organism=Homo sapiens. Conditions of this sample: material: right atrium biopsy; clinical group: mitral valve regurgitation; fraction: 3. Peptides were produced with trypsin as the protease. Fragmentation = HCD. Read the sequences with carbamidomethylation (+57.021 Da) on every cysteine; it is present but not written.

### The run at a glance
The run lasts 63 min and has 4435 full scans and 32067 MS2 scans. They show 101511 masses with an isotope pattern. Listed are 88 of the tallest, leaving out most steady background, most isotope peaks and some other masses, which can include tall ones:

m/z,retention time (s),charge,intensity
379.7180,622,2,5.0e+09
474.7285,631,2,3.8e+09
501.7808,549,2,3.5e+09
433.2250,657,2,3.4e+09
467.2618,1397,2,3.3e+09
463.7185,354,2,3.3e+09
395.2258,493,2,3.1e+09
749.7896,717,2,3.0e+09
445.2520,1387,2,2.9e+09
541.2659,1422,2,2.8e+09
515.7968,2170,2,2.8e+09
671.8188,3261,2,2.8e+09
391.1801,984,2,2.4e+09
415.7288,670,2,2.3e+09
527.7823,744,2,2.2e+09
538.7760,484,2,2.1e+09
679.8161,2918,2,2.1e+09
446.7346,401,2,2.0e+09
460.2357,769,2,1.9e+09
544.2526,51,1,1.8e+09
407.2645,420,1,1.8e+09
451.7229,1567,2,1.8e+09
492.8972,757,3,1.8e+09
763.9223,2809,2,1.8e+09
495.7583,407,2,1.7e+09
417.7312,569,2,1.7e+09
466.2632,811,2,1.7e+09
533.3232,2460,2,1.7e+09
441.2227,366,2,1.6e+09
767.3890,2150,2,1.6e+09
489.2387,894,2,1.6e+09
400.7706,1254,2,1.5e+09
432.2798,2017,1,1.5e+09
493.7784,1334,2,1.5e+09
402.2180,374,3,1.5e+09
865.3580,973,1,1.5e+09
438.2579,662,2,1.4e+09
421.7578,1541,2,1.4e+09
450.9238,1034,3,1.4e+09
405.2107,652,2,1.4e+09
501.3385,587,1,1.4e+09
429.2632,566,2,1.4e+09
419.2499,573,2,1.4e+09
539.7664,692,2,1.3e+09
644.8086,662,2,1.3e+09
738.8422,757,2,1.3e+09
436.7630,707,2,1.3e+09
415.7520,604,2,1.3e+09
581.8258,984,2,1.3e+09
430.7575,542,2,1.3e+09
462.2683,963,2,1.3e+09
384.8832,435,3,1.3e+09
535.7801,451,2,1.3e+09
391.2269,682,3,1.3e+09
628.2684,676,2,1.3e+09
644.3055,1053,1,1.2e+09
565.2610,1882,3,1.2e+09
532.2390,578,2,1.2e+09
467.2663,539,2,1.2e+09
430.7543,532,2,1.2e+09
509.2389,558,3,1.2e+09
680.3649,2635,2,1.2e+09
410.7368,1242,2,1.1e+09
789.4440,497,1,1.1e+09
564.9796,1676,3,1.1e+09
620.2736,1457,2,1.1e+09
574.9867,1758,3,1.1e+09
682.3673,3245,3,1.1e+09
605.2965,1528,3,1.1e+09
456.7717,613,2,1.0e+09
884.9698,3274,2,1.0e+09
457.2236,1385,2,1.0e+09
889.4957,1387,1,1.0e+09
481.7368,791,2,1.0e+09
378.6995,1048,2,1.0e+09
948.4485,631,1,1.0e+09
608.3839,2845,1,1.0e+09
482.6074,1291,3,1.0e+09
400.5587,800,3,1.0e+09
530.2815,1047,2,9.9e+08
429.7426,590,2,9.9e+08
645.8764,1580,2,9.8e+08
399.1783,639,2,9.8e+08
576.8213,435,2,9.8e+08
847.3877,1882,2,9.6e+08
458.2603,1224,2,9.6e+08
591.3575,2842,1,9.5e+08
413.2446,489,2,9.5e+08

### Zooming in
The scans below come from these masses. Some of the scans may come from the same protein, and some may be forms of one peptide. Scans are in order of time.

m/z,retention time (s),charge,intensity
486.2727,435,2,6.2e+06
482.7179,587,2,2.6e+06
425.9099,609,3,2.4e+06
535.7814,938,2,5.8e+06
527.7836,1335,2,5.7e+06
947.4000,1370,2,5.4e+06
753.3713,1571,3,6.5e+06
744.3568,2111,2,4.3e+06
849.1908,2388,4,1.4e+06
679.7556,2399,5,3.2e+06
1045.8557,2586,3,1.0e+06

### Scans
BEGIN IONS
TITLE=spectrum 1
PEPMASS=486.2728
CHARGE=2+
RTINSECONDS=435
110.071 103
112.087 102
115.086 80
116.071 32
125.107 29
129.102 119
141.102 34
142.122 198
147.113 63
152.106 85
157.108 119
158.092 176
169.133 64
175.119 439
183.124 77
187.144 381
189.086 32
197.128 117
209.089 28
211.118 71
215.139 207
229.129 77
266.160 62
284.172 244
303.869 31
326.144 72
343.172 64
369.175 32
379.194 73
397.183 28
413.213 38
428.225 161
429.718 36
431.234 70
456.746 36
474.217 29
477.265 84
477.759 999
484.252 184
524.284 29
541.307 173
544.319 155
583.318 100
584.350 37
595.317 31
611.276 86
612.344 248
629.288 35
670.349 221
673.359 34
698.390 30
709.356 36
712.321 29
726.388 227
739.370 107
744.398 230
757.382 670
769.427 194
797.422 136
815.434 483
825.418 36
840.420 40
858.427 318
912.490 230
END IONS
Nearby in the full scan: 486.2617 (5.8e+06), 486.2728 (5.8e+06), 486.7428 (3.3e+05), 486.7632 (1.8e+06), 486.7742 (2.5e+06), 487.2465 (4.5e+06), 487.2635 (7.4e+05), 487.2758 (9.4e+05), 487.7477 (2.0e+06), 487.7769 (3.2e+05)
Potential peptides:
#1 RAAELANAR 0.99
Source protein: Nebulin-related-anchoring protein (NRAP, Q86VF7)
Marked peaks: 477.76 (parent-NH3++) | 815.43 (y8+) | 175.12 (y1+) | 612.34 (b6+) | 744.40 (y7+) | 726.39 (b7+) | 769.43 (a8+) | 158.09 (y1-NH3+) | 541.31 (b5+) | 428.23 (b4+) | 544.32 (y5+) | 797.42 (b8+) | 157.11 (y1-H2O+) | 112.09 (immonium R-NH3) | 477.27 (parent-H2O++) | 229.13 (y2-NH3+) | 211.12 (b2-NH3+) | 431.23 (y4+) | 343.17 (y3-NH3+) | 584.35 (a6+) | 709.36 (b7-NH3+) | 673.36 (y6+) | 595.32 (b6-NH3+) | 698.39 (a7+) | 524.28 (b5-NH3+)
Likely interfering peptide: LTSSVAEHK (2+), giving 147.11 (y1+) | 215.14 (b2+) | 284.17 (y2+) | 413.21 (y3+) | 484.25 (y4+) | 583.32 (y5+) | 670.35 (y6+) | 757.38 (y7+) | 858.43 (y8+)

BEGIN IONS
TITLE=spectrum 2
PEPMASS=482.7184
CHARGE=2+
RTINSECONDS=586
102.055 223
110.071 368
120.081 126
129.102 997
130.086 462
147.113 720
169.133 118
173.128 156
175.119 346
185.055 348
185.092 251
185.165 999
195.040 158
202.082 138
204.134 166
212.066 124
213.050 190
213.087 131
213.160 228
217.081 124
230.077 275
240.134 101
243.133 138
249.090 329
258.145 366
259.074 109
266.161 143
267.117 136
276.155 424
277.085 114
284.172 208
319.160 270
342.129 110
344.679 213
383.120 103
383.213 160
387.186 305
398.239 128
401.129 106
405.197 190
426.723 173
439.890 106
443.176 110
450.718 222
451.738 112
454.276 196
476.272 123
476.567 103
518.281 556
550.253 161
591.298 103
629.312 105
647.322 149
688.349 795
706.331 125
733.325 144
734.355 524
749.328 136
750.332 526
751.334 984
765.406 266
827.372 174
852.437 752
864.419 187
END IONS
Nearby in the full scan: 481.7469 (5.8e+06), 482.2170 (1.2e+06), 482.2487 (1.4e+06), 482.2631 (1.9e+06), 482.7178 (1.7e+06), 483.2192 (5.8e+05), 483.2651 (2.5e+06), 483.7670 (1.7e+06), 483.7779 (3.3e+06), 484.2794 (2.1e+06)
Potential peptides:
#1 DNSELEEK with an M+1 precursor 0.90
#2 M[Oxidation]EPDETVK 0.05
Marked peaks (best match): 129.10 (y1-H2O+) | 147.11 (y1+) | 518.28 (y4+) | 734.36 (y6+) | 130.09 (y1-NH3+) | 276.16 (y2+) | 258.15 (y2-H2O+) | 387.19 (y3-H2O+) | 230.08 (b2+) | 102.06 (immonium E) | 405.20 (y3+) | 213.05 (b2-NH3+) | 647.32 (y5+) | 202.08 (a2+) | 212.07 (b2-H2O+) | 629.31 (y5-H2O+)

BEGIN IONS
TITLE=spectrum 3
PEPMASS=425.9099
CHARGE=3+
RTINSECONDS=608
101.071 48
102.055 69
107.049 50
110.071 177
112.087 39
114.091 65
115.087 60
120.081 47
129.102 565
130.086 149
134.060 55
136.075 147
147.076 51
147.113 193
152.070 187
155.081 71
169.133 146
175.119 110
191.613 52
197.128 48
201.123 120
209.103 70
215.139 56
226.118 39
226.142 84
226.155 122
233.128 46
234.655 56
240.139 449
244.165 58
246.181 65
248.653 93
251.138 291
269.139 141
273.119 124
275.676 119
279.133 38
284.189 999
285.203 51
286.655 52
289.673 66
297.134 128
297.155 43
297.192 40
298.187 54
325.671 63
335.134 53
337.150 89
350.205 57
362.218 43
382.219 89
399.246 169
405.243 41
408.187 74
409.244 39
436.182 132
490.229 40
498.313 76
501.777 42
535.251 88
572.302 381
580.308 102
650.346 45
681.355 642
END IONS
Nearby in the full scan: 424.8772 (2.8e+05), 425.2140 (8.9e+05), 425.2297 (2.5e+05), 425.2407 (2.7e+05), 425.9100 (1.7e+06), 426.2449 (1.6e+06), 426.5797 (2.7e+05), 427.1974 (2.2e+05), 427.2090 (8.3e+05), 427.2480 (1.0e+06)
Potential peptides:
#1 RKNPVTGNYVK 0.99
Source protein: 5'-AMP-activated protein kinase catalytic subunit alpha-2 (PRKAA2, P54646)
Marked peaks: 681.36 (y6+) | 129.10 (y1-H2O+) | 240.14 (b4-NH3++) | 147.11 (y1+) | 399.25 (b3+) | 130.09 (y1-NH3+) | 136.08 (immonium Y) | 436.18 (int(TGNY)) | 273.12 (int(TGN)) | 580.31 (y5+) | 248.65 (b4++) | 382.22 (b3-NH3+) | 289.67 (b5-NH3++) | 246.18 (y2+) | 298.19 (b5++) | 335.13 (int(GNY)) | 191.61 (b3-NH3++) | 285.20 (b2+) | 112.09 (immonium R-NH3) | 409.24 (y3+)

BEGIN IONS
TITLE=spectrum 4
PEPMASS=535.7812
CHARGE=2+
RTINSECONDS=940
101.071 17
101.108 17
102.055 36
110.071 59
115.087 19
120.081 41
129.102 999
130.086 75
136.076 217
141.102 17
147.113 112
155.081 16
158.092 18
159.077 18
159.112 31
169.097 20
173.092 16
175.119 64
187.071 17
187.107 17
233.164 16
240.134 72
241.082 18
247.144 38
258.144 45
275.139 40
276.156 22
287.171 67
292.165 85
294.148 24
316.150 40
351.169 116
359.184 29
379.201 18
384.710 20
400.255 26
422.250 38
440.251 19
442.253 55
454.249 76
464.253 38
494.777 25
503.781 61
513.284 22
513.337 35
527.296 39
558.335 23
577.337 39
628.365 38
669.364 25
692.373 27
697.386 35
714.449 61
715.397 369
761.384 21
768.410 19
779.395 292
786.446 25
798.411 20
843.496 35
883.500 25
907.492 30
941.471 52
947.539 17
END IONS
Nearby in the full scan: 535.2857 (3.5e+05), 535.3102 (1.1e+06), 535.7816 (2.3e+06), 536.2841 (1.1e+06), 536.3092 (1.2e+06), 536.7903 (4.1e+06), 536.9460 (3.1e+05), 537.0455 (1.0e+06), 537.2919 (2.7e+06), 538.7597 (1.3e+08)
Potential peptides:
#1 YKSDLIGM[Oxidation]K 0.99
Source protein: Nebulin-related-anchoring protein (NRAP, Q86VF7)
Marked peaks: 129.10 (y1-H2O+) | 715.40 (y7-CH4SO+) | 779.40 (y7+) | 136.08 (immonium Y) | 351.17 (y3+) | 147.11 (y1+) | 292.17 (b2+) | 454.25 (y8++) | 130.09 (y1-NH3+) | 287.17 (y3-CH4SO+) | 503.78 (parent-CH4SO++) | 275.14 (b2-NH3+) | 316.15 (int(SDL)) | 577.34 (y5+) | 628.37 (y6-CH4SO+) | 422.25 (y8-CH4SO++) | 464.25 (y4+) | 843.50 (y8-CH4SO+) | 513.34 (y5-CH4SO+) | 907.49 (y8+) | 400.26 (y4-CH4SO+) | 294.15 (y2+) | 761.38 (y7-H2O+) | 379.20 (b3+) | 101.11 (immonium K)

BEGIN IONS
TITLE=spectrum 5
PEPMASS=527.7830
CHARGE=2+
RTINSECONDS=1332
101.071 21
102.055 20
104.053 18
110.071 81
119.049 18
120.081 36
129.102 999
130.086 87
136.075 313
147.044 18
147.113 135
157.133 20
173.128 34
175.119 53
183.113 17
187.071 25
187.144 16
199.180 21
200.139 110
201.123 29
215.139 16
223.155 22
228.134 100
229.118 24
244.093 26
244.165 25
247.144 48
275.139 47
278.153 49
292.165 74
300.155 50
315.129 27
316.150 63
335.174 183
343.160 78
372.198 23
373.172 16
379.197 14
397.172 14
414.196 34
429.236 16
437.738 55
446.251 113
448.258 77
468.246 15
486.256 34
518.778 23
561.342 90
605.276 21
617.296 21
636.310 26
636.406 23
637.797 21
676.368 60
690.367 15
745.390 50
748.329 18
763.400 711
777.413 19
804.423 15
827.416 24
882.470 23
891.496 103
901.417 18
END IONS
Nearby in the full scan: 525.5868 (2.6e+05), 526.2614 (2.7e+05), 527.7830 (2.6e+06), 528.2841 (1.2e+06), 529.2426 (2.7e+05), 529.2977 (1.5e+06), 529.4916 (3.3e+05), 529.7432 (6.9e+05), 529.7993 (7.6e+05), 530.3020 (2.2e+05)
Relative to scan 4, this peptide measures about 16.00 Da lighter. Recurring here: that scan's b2+, b3+ and y1+. Moved by the same mass: that scan's y2+ to 278.15, y3+ to 335.17, y4+ to 448.26, y5+ to 561.34, y7+ to 763.40.
Potential peptides:
#1 YKSDLIGMK 0.99
Source protein: Nebulin-related-anchoring protein (NRAP, Q86VF7)
Marked peaks: 129.10 (y1-H2O+) | 763.40 (y7+) | 136.08 (immonium Y) | 335.17 (y3+) | 147.11 (y1+) | 446.25 (y8++) | 891.50 (y8+) | 561.34 (y5+) | 130.09 (y1-NH3+) | 448.26 (y4+) | 292.17 (b2+) | 316.15 (int(SDL)) | 676.37 (y6+) | 437.74 (y8-NH3++) | 745.39 (y7-H2O+) | 278.15 (y2+) | 275.14 (b2-NH3+) | 201.12 (int(DL-CO)) | 229.12 (int(DL)) | 518.78 (parent-H2O++) | 777.41 (b7+) | 104.05 (immonium M) | 429.24 (int(SDLI)) | 379.20 (b3+)

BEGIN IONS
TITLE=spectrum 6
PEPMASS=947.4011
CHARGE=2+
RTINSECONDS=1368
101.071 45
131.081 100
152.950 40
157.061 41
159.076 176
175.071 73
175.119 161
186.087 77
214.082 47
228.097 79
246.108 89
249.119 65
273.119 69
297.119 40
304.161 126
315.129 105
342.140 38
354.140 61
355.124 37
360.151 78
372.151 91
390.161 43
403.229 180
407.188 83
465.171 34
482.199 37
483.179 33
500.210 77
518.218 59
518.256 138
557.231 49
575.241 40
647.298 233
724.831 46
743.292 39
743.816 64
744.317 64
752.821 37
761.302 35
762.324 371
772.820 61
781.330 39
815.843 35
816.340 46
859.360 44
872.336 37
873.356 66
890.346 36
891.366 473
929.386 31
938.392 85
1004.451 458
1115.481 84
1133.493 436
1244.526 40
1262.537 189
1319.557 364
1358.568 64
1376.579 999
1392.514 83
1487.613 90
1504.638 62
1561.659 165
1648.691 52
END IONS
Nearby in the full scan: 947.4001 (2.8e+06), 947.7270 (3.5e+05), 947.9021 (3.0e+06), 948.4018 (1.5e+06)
Potential peptides:
#1 SASSGQGGEELEDEDVER 0.99
Source protein: Serine/threonine/tyrosine-interacting-like protein 2 (STYXL2, Q5VZP5)
Marked peaks: 1376.58 (y12+) | 891.37 (y7+) | 1004.45 (y8+) | 1133.49 (y9+) | 762.32 (y6+) | 1319.56 (y11+) | 647.30 (y5+) | 1262.54 (y10+) | 403.23 (y3+) | 159.08 (b2+) | 1561.66 (y14+) | 175.12 (y1+) | 518.26 (y4+) | 304.16 (y2+) | 315.13 (b4-H2O+) | 131.08 (a2+) | 372.15 (b5-H2O+) | 1487.61 (y13-NH3+) | 246.11 (b3+) | 938.39 (parent-H2O++) | 1115.48 (y9-H2O+) | 228.10 (b3-H2O+) | 360.15 (int(SSGQ)) | 500.21 (b6-H2O+) | 186.09 (int(GQ)) | 175.07 (int(SS)) | 273.12 (int(SGQ)) | 873.36 (y7-H2O+) | 743.82 (y13-H2O++) | 744.32 (y6-H2O+) | 1358.57 (y12-H2O+) | 1504.64 (y13+) | 772.82 (y14-NH3++) | 518.22 (b6+) | 1648.69 (y15+) | 557.23 (b7-H2O+) | 816.34 (y15-NH3++) | 101.07 (immonium Q) | 859.36 (y16-H2O++) | 390.16 (b5+) | 157.06 (int(SS-H2O)) | 1244.53 (y10-H2O+) | 575.24 (b7+) | 781.33 (y14++) | 743.29 (b9-H2O+) | 752.82 (y13++) | 872.34 (b10-H2O+) | 890.35 (b10+) | 761.30 (b9+) | 815.84 (y15-H2O++)

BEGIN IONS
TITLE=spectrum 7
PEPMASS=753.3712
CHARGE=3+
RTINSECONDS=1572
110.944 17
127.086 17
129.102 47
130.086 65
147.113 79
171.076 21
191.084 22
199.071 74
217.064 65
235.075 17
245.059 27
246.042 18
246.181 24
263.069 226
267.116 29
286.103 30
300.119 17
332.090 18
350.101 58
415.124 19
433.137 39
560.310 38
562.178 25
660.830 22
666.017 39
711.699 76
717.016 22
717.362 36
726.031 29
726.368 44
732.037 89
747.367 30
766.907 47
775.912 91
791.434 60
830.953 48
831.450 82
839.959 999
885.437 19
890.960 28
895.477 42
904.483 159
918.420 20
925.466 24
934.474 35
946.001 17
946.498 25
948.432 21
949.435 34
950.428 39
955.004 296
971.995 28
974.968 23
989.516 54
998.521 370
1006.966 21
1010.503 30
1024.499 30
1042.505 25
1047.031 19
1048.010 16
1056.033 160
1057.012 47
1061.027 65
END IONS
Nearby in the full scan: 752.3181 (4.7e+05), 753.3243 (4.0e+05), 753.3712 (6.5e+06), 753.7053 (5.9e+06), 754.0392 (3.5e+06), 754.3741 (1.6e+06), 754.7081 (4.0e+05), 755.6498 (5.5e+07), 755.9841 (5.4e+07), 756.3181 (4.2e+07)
Potential peptides:
#1 M[Oxidation]DSTEPPYSQK[Trimethyl]RYEEIVK 0.75
#2 none of these 0.25
Source protein: Elongation factor 1-alpha 1 (EEF1A1, P68104) (or a close relative), if the peptide is right
Marked peaks: 839.96 (y13++) | 998.52 (y16++) | 955.00 (y15++) | 263.07 (b2+) | 1056.03 (y17++) | 904.48 (y14++) | 732.04 (parent-CH4SO+++) | 831.45 (y13-NH3++) | 147.11 (y1+) | 199.07 (b2-CH4SO+) | 130.09 (y1-NH3+) | 791.43 (y12++) | 350.10 (b3+) | 989.52 (y16-H2O++) | 830.95 (y13-H2O++) | 129.10 (y1-H2O+) | 895.48 (y14-H2O++) | 433.14 (b4-H2O+) | 950.43 (b15++) | 666.02 (y16+++) | 747.37 (parent-H2O+++) | 286.10 (b3-CH4SO+) | 245.06 (b2-H2O+) | 946.50 (y15-NH3++) | 562.18 (b5-H2O+) | 246.18 (y2+) | 1006.97 (b16++) | 1047.03 (y17-H2O++) | 332.09 (b3-H2O+) | 235.08 (a2+) | 946.00 (y15-H2O++)

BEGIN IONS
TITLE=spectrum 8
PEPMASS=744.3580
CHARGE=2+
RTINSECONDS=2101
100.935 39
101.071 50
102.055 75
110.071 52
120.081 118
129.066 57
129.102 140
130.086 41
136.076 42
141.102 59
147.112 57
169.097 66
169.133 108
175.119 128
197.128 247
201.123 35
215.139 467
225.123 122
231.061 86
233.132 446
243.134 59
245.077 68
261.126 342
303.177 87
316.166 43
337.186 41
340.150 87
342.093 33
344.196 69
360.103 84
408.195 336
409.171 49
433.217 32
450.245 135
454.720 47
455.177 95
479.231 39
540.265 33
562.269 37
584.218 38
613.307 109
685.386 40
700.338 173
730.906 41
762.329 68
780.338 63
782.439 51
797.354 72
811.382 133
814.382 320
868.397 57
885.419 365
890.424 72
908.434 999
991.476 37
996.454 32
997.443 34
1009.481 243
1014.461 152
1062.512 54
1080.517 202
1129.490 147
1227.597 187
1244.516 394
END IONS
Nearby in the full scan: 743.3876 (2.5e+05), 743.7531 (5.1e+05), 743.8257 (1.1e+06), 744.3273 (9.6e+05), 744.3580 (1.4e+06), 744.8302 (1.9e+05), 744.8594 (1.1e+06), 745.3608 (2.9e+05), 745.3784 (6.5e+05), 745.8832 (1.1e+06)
Potential peptides:
#1 M[Oxidation]LFATPPSSTYEK 0.99
Source protein: Regulator of microtubule dynamics protein 1 (RMDN1, Q96DB5)
Marked peaks: 908.43 (y8+) | 233.13 (a2+) | 261.13 (b2+) | 408.20 (b3+) | 197.13 (b2-CH4SO+) | 1009.48 (y9+) | 1080.52 (y10+) | 1227.60 (y11+) | 129.10 (y1-H2O+) | 811.38 (y7+) | 120.08 (immonium F) | 102.06 (immonium E) | 890.42 (y8-H2O+) | 344.20 (b3-CH4SO+) | 147.11 (y1+) | 1062.51 (y10-H2O+) | 454.72 (y8++) | 136.08 (immonium Y) | 130.09 (y1-NH3+) | 479.23 (b4+) | 562.27 (b5-H2O+) | 991.48 (y9-H2O+) | 540.27 (y4+)
Likely interfering peptide: EIDDEANSYFQR (2+), giving 175.12 (y1+) | 243.13 (b2+) | 303.18 (y2+) | 450.25 (y3+) | 613.31 (y4+) | 700.34 (y5+) | 814.38 (y6+) | 885.42 (y7+) | 1014.46 (y8+) | 1129.49 (y9+) | 1244.52 (y10+)

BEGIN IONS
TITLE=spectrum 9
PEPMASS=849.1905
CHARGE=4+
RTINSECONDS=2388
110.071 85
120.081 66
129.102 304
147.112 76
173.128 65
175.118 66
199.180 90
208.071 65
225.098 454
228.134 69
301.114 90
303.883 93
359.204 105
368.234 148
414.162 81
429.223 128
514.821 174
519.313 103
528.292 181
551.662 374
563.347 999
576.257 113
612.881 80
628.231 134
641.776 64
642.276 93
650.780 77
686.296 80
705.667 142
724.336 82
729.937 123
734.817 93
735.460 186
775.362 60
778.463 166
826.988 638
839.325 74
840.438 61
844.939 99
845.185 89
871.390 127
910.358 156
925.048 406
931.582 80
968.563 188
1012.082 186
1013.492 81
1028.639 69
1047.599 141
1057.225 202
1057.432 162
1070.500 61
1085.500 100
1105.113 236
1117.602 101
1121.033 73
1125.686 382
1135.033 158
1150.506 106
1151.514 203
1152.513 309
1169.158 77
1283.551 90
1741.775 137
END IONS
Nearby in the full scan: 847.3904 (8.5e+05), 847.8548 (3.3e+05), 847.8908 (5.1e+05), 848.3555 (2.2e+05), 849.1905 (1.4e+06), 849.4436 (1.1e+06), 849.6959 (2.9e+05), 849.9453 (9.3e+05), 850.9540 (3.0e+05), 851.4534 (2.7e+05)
Potential peptides:
#1 SHSDNSPNAFKDASSPVPPPHVPPPVPPLRPR 0.99
Source protein: Sorbin and SH3 domain-containing protein 2 (SORBS2, O94875)
Marked peaks: 563.35 (y10++) | 826.99 (y15++) | 225.10 (b2+) | 925.05 (y17++) | 1125.69 (y10+) | 551.66 (y15+++) | 1105.11 (y21++) | 1057.23 (y30+++) | 968.56 (y18++) | 1012.08 (y19++) | 735.46 (y6+) | 528.29 (int(PPPHV)) | 514.82 (y9++) | 778.46 (y14++) | 1057.43 (b10+) | 1135.03 (b22++) | 910.36 (b9+) | 368.23 (y6++) | 1047.60 (y20++) | 1741.78 (b17+) | 628.23 (b6+) | 429.22 (int(PPPH)) | 871.39 (b17++) | 729.94 (y13++) | 519.31 (y14+++) | 1085.50 (b21++) | 844.94 (parent-NH3++++) | 642.28 (b12-H2O++ M+1) | 845.19 (parent-NH3++++ M+1) | 110.07 (immonium H) | 414.16 (int(DNSP)) | 931.58 (y8+) | 612.88 (y11++) | 686.30 (b13++) | 650.78 (b12++) | 1169.16 (y22++) | 839.33 (b8+) | 1028.64 (y9+) | 120.08 (immonium F) | 175.12 (y1+) | 641.78 (b12-H2O++)

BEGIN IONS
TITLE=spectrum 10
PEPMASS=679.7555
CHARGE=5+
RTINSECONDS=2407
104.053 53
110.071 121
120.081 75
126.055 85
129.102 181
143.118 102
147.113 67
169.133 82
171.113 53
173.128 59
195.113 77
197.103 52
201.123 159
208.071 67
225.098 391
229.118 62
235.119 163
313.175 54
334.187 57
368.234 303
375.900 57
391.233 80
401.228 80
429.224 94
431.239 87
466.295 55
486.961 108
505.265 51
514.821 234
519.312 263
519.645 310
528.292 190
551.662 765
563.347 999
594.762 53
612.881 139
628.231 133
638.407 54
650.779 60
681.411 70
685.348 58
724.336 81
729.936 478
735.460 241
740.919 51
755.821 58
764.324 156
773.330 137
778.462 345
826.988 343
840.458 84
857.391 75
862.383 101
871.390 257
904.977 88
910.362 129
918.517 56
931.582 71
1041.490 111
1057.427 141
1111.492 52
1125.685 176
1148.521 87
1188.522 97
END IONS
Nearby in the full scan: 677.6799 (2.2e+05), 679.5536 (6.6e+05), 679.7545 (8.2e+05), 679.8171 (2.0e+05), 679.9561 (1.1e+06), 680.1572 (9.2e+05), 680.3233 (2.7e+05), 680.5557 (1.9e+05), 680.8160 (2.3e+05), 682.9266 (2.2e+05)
Potential peptides:
#1 SHSDNSPNAFKDASSPVPPPHVPPPVPPLRPR with an M+1 precursor 0.99
Source protein: Sorbin and SH3 domain-containing protein 2 (SORBS2, O94875)
Marked peaks: 563.35 (y10++) | 551.66 (y15+++) | 729.94 (y13++) | 225.10 (b2+) | 778.46 (y14++) | 826.99 (y15++) | 519.65 (y14+++ M+1) | 368.23 (y6++) | 519.31 (y14+++) | 871.39 (b17++) | 735.46 (y6+) | 514.82 (y9++) | 528.29 (int(PPPHV)) | 1125.69 (y10+) | 235.12 (int(PH)) | 764.32 (b15-H2O++) | 1057.43 (b10+) | 612.88 (y11++) | 773.33 (b15++) | 628.23 (b6+) | 910.36 (b9+) | 110.07 (immonium H) | 486.96 (y13+++) | 862.38 (b17-H2O++) | 429.22 (int(PPPH)) | 431.24 (int(PPHV)) | 391.23 (int(PVPP)) | 195.11 (int(PP)) | 120.08 (immonium F) | 931.58 (y8+) | 681.41 (y12++) | 650.78 (b12++) | 334.19 (int(PHV)) | 375.90 (y10+++) | 466.30 (y8++) | 638.41 (y5+) | 197.10 (a2+)

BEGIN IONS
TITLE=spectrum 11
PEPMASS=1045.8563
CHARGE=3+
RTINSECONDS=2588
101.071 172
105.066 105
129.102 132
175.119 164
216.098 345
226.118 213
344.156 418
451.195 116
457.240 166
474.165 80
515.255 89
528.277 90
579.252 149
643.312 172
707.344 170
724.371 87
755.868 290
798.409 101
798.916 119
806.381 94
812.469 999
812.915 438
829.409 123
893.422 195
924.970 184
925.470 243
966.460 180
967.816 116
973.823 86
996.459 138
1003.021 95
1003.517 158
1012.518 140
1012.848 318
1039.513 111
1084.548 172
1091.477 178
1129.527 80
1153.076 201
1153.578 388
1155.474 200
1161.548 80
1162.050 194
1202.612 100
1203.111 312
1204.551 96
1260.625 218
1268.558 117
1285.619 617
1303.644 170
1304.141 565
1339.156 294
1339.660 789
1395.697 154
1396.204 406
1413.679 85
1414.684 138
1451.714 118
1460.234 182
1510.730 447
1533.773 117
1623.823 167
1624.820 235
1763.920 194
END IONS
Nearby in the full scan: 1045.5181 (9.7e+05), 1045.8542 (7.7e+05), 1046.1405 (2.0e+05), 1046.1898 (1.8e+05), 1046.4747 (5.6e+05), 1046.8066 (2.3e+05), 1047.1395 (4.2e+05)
Potential peptides:
#1 SQQLASDVHYRQPLPQPTCDPEQLGLR with an M+2 precursor 0.95
Source protein: Nebulin-related-anchoring protein (NRAP, Q86VF7)
Marked peaks: 812.47 (y7+) | 1339.66 (y23++ M+1) | 1285.62 (b11+) | 1304.14 (y22++ M+1) | 1510.73 (b13+) | 344.16 (b3+) | 1396.20 (y24++ M+1) | 1153.58 (y19++ M+1) | 216.10 (b2+) | 1203.11 (y20++ M+1) | 1339.16 (y23++) | 755.87 (b13++) | 925.47 (b16++ M+1) | 1624.82 (b14+ M+1) | 226.12 (int(QP)) | 1153.08 (y19++) | 1162.05 (b20++ M+1) | 924.97 (b16++) | 966.46 (b9+) | 643.31 (b11++) | 101.07 (immonium Q) | 1084.55 (y18++) | 707.34 (b12++) | 1303.64 (y22++) | 1623.82 (b14+) | 457.24 (b4+) | 175.12 (y1+) | 1003.52 (y17++ M+1) | 1395.70 (y24++) | 1414.68 (b25-H2O++) | 829.41 (b8+) | 1039.51 (parent-NH3+++) | 1202.61 (y20++) | 1003.02 (y17++) | 528.28 (b5+) | 1413.68 (b12+) | 1161.55 (b20++) | 1129.53 (b10+) | 474.17 (int(PTCD))

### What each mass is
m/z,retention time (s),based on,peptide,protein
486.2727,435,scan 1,RAAELANAR,NRAP
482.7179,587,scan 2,DNSELEEK with an M+1 precursor,-
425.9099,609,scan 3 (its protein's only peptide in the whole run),RKNPVTGNYVK,PRKAA2 (rests on one peptide)
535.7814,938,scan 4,YKSDLIGM[Oxidation]K,NRAP
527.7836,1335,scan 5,YKSDLIGMK,NRAP
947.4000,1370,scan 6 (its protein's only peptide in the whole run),SASSGQGGEELEDEDVER,STYXL2 (rests on one peptide)
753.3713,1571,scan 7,M[Oxidation]DSTEPPYSQK[Trimethyl]RYEEIVK (uncertain),"EEF1A1 (or a close relative), if the peptide is right"
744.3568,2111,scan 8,M[Oxidation]LFATPPSSTYEK,RMDN1
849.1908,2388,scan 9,SHSDNSPNAFKDASSPVPPPHVPPPVPPLRPR,SORBS2
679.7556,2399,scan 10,SHSDNSPNAFKDASSPVPPPHVPPPVPPLRPR with an M+1 precursor,SORBS2
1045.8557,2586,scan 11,SQQLASDVHYRQPLPQPTCDPEQLGLR with an M+2 precursor,NRAP

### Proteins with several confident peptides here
- Scans 1, 4, 5 and 11: 3 peptides of Nebulin-related-anchoring protein (NRAP, Q86VF7). These scans cover residues 1412-1420, 1615-1641 and 1680-1688 of its 1730 residues.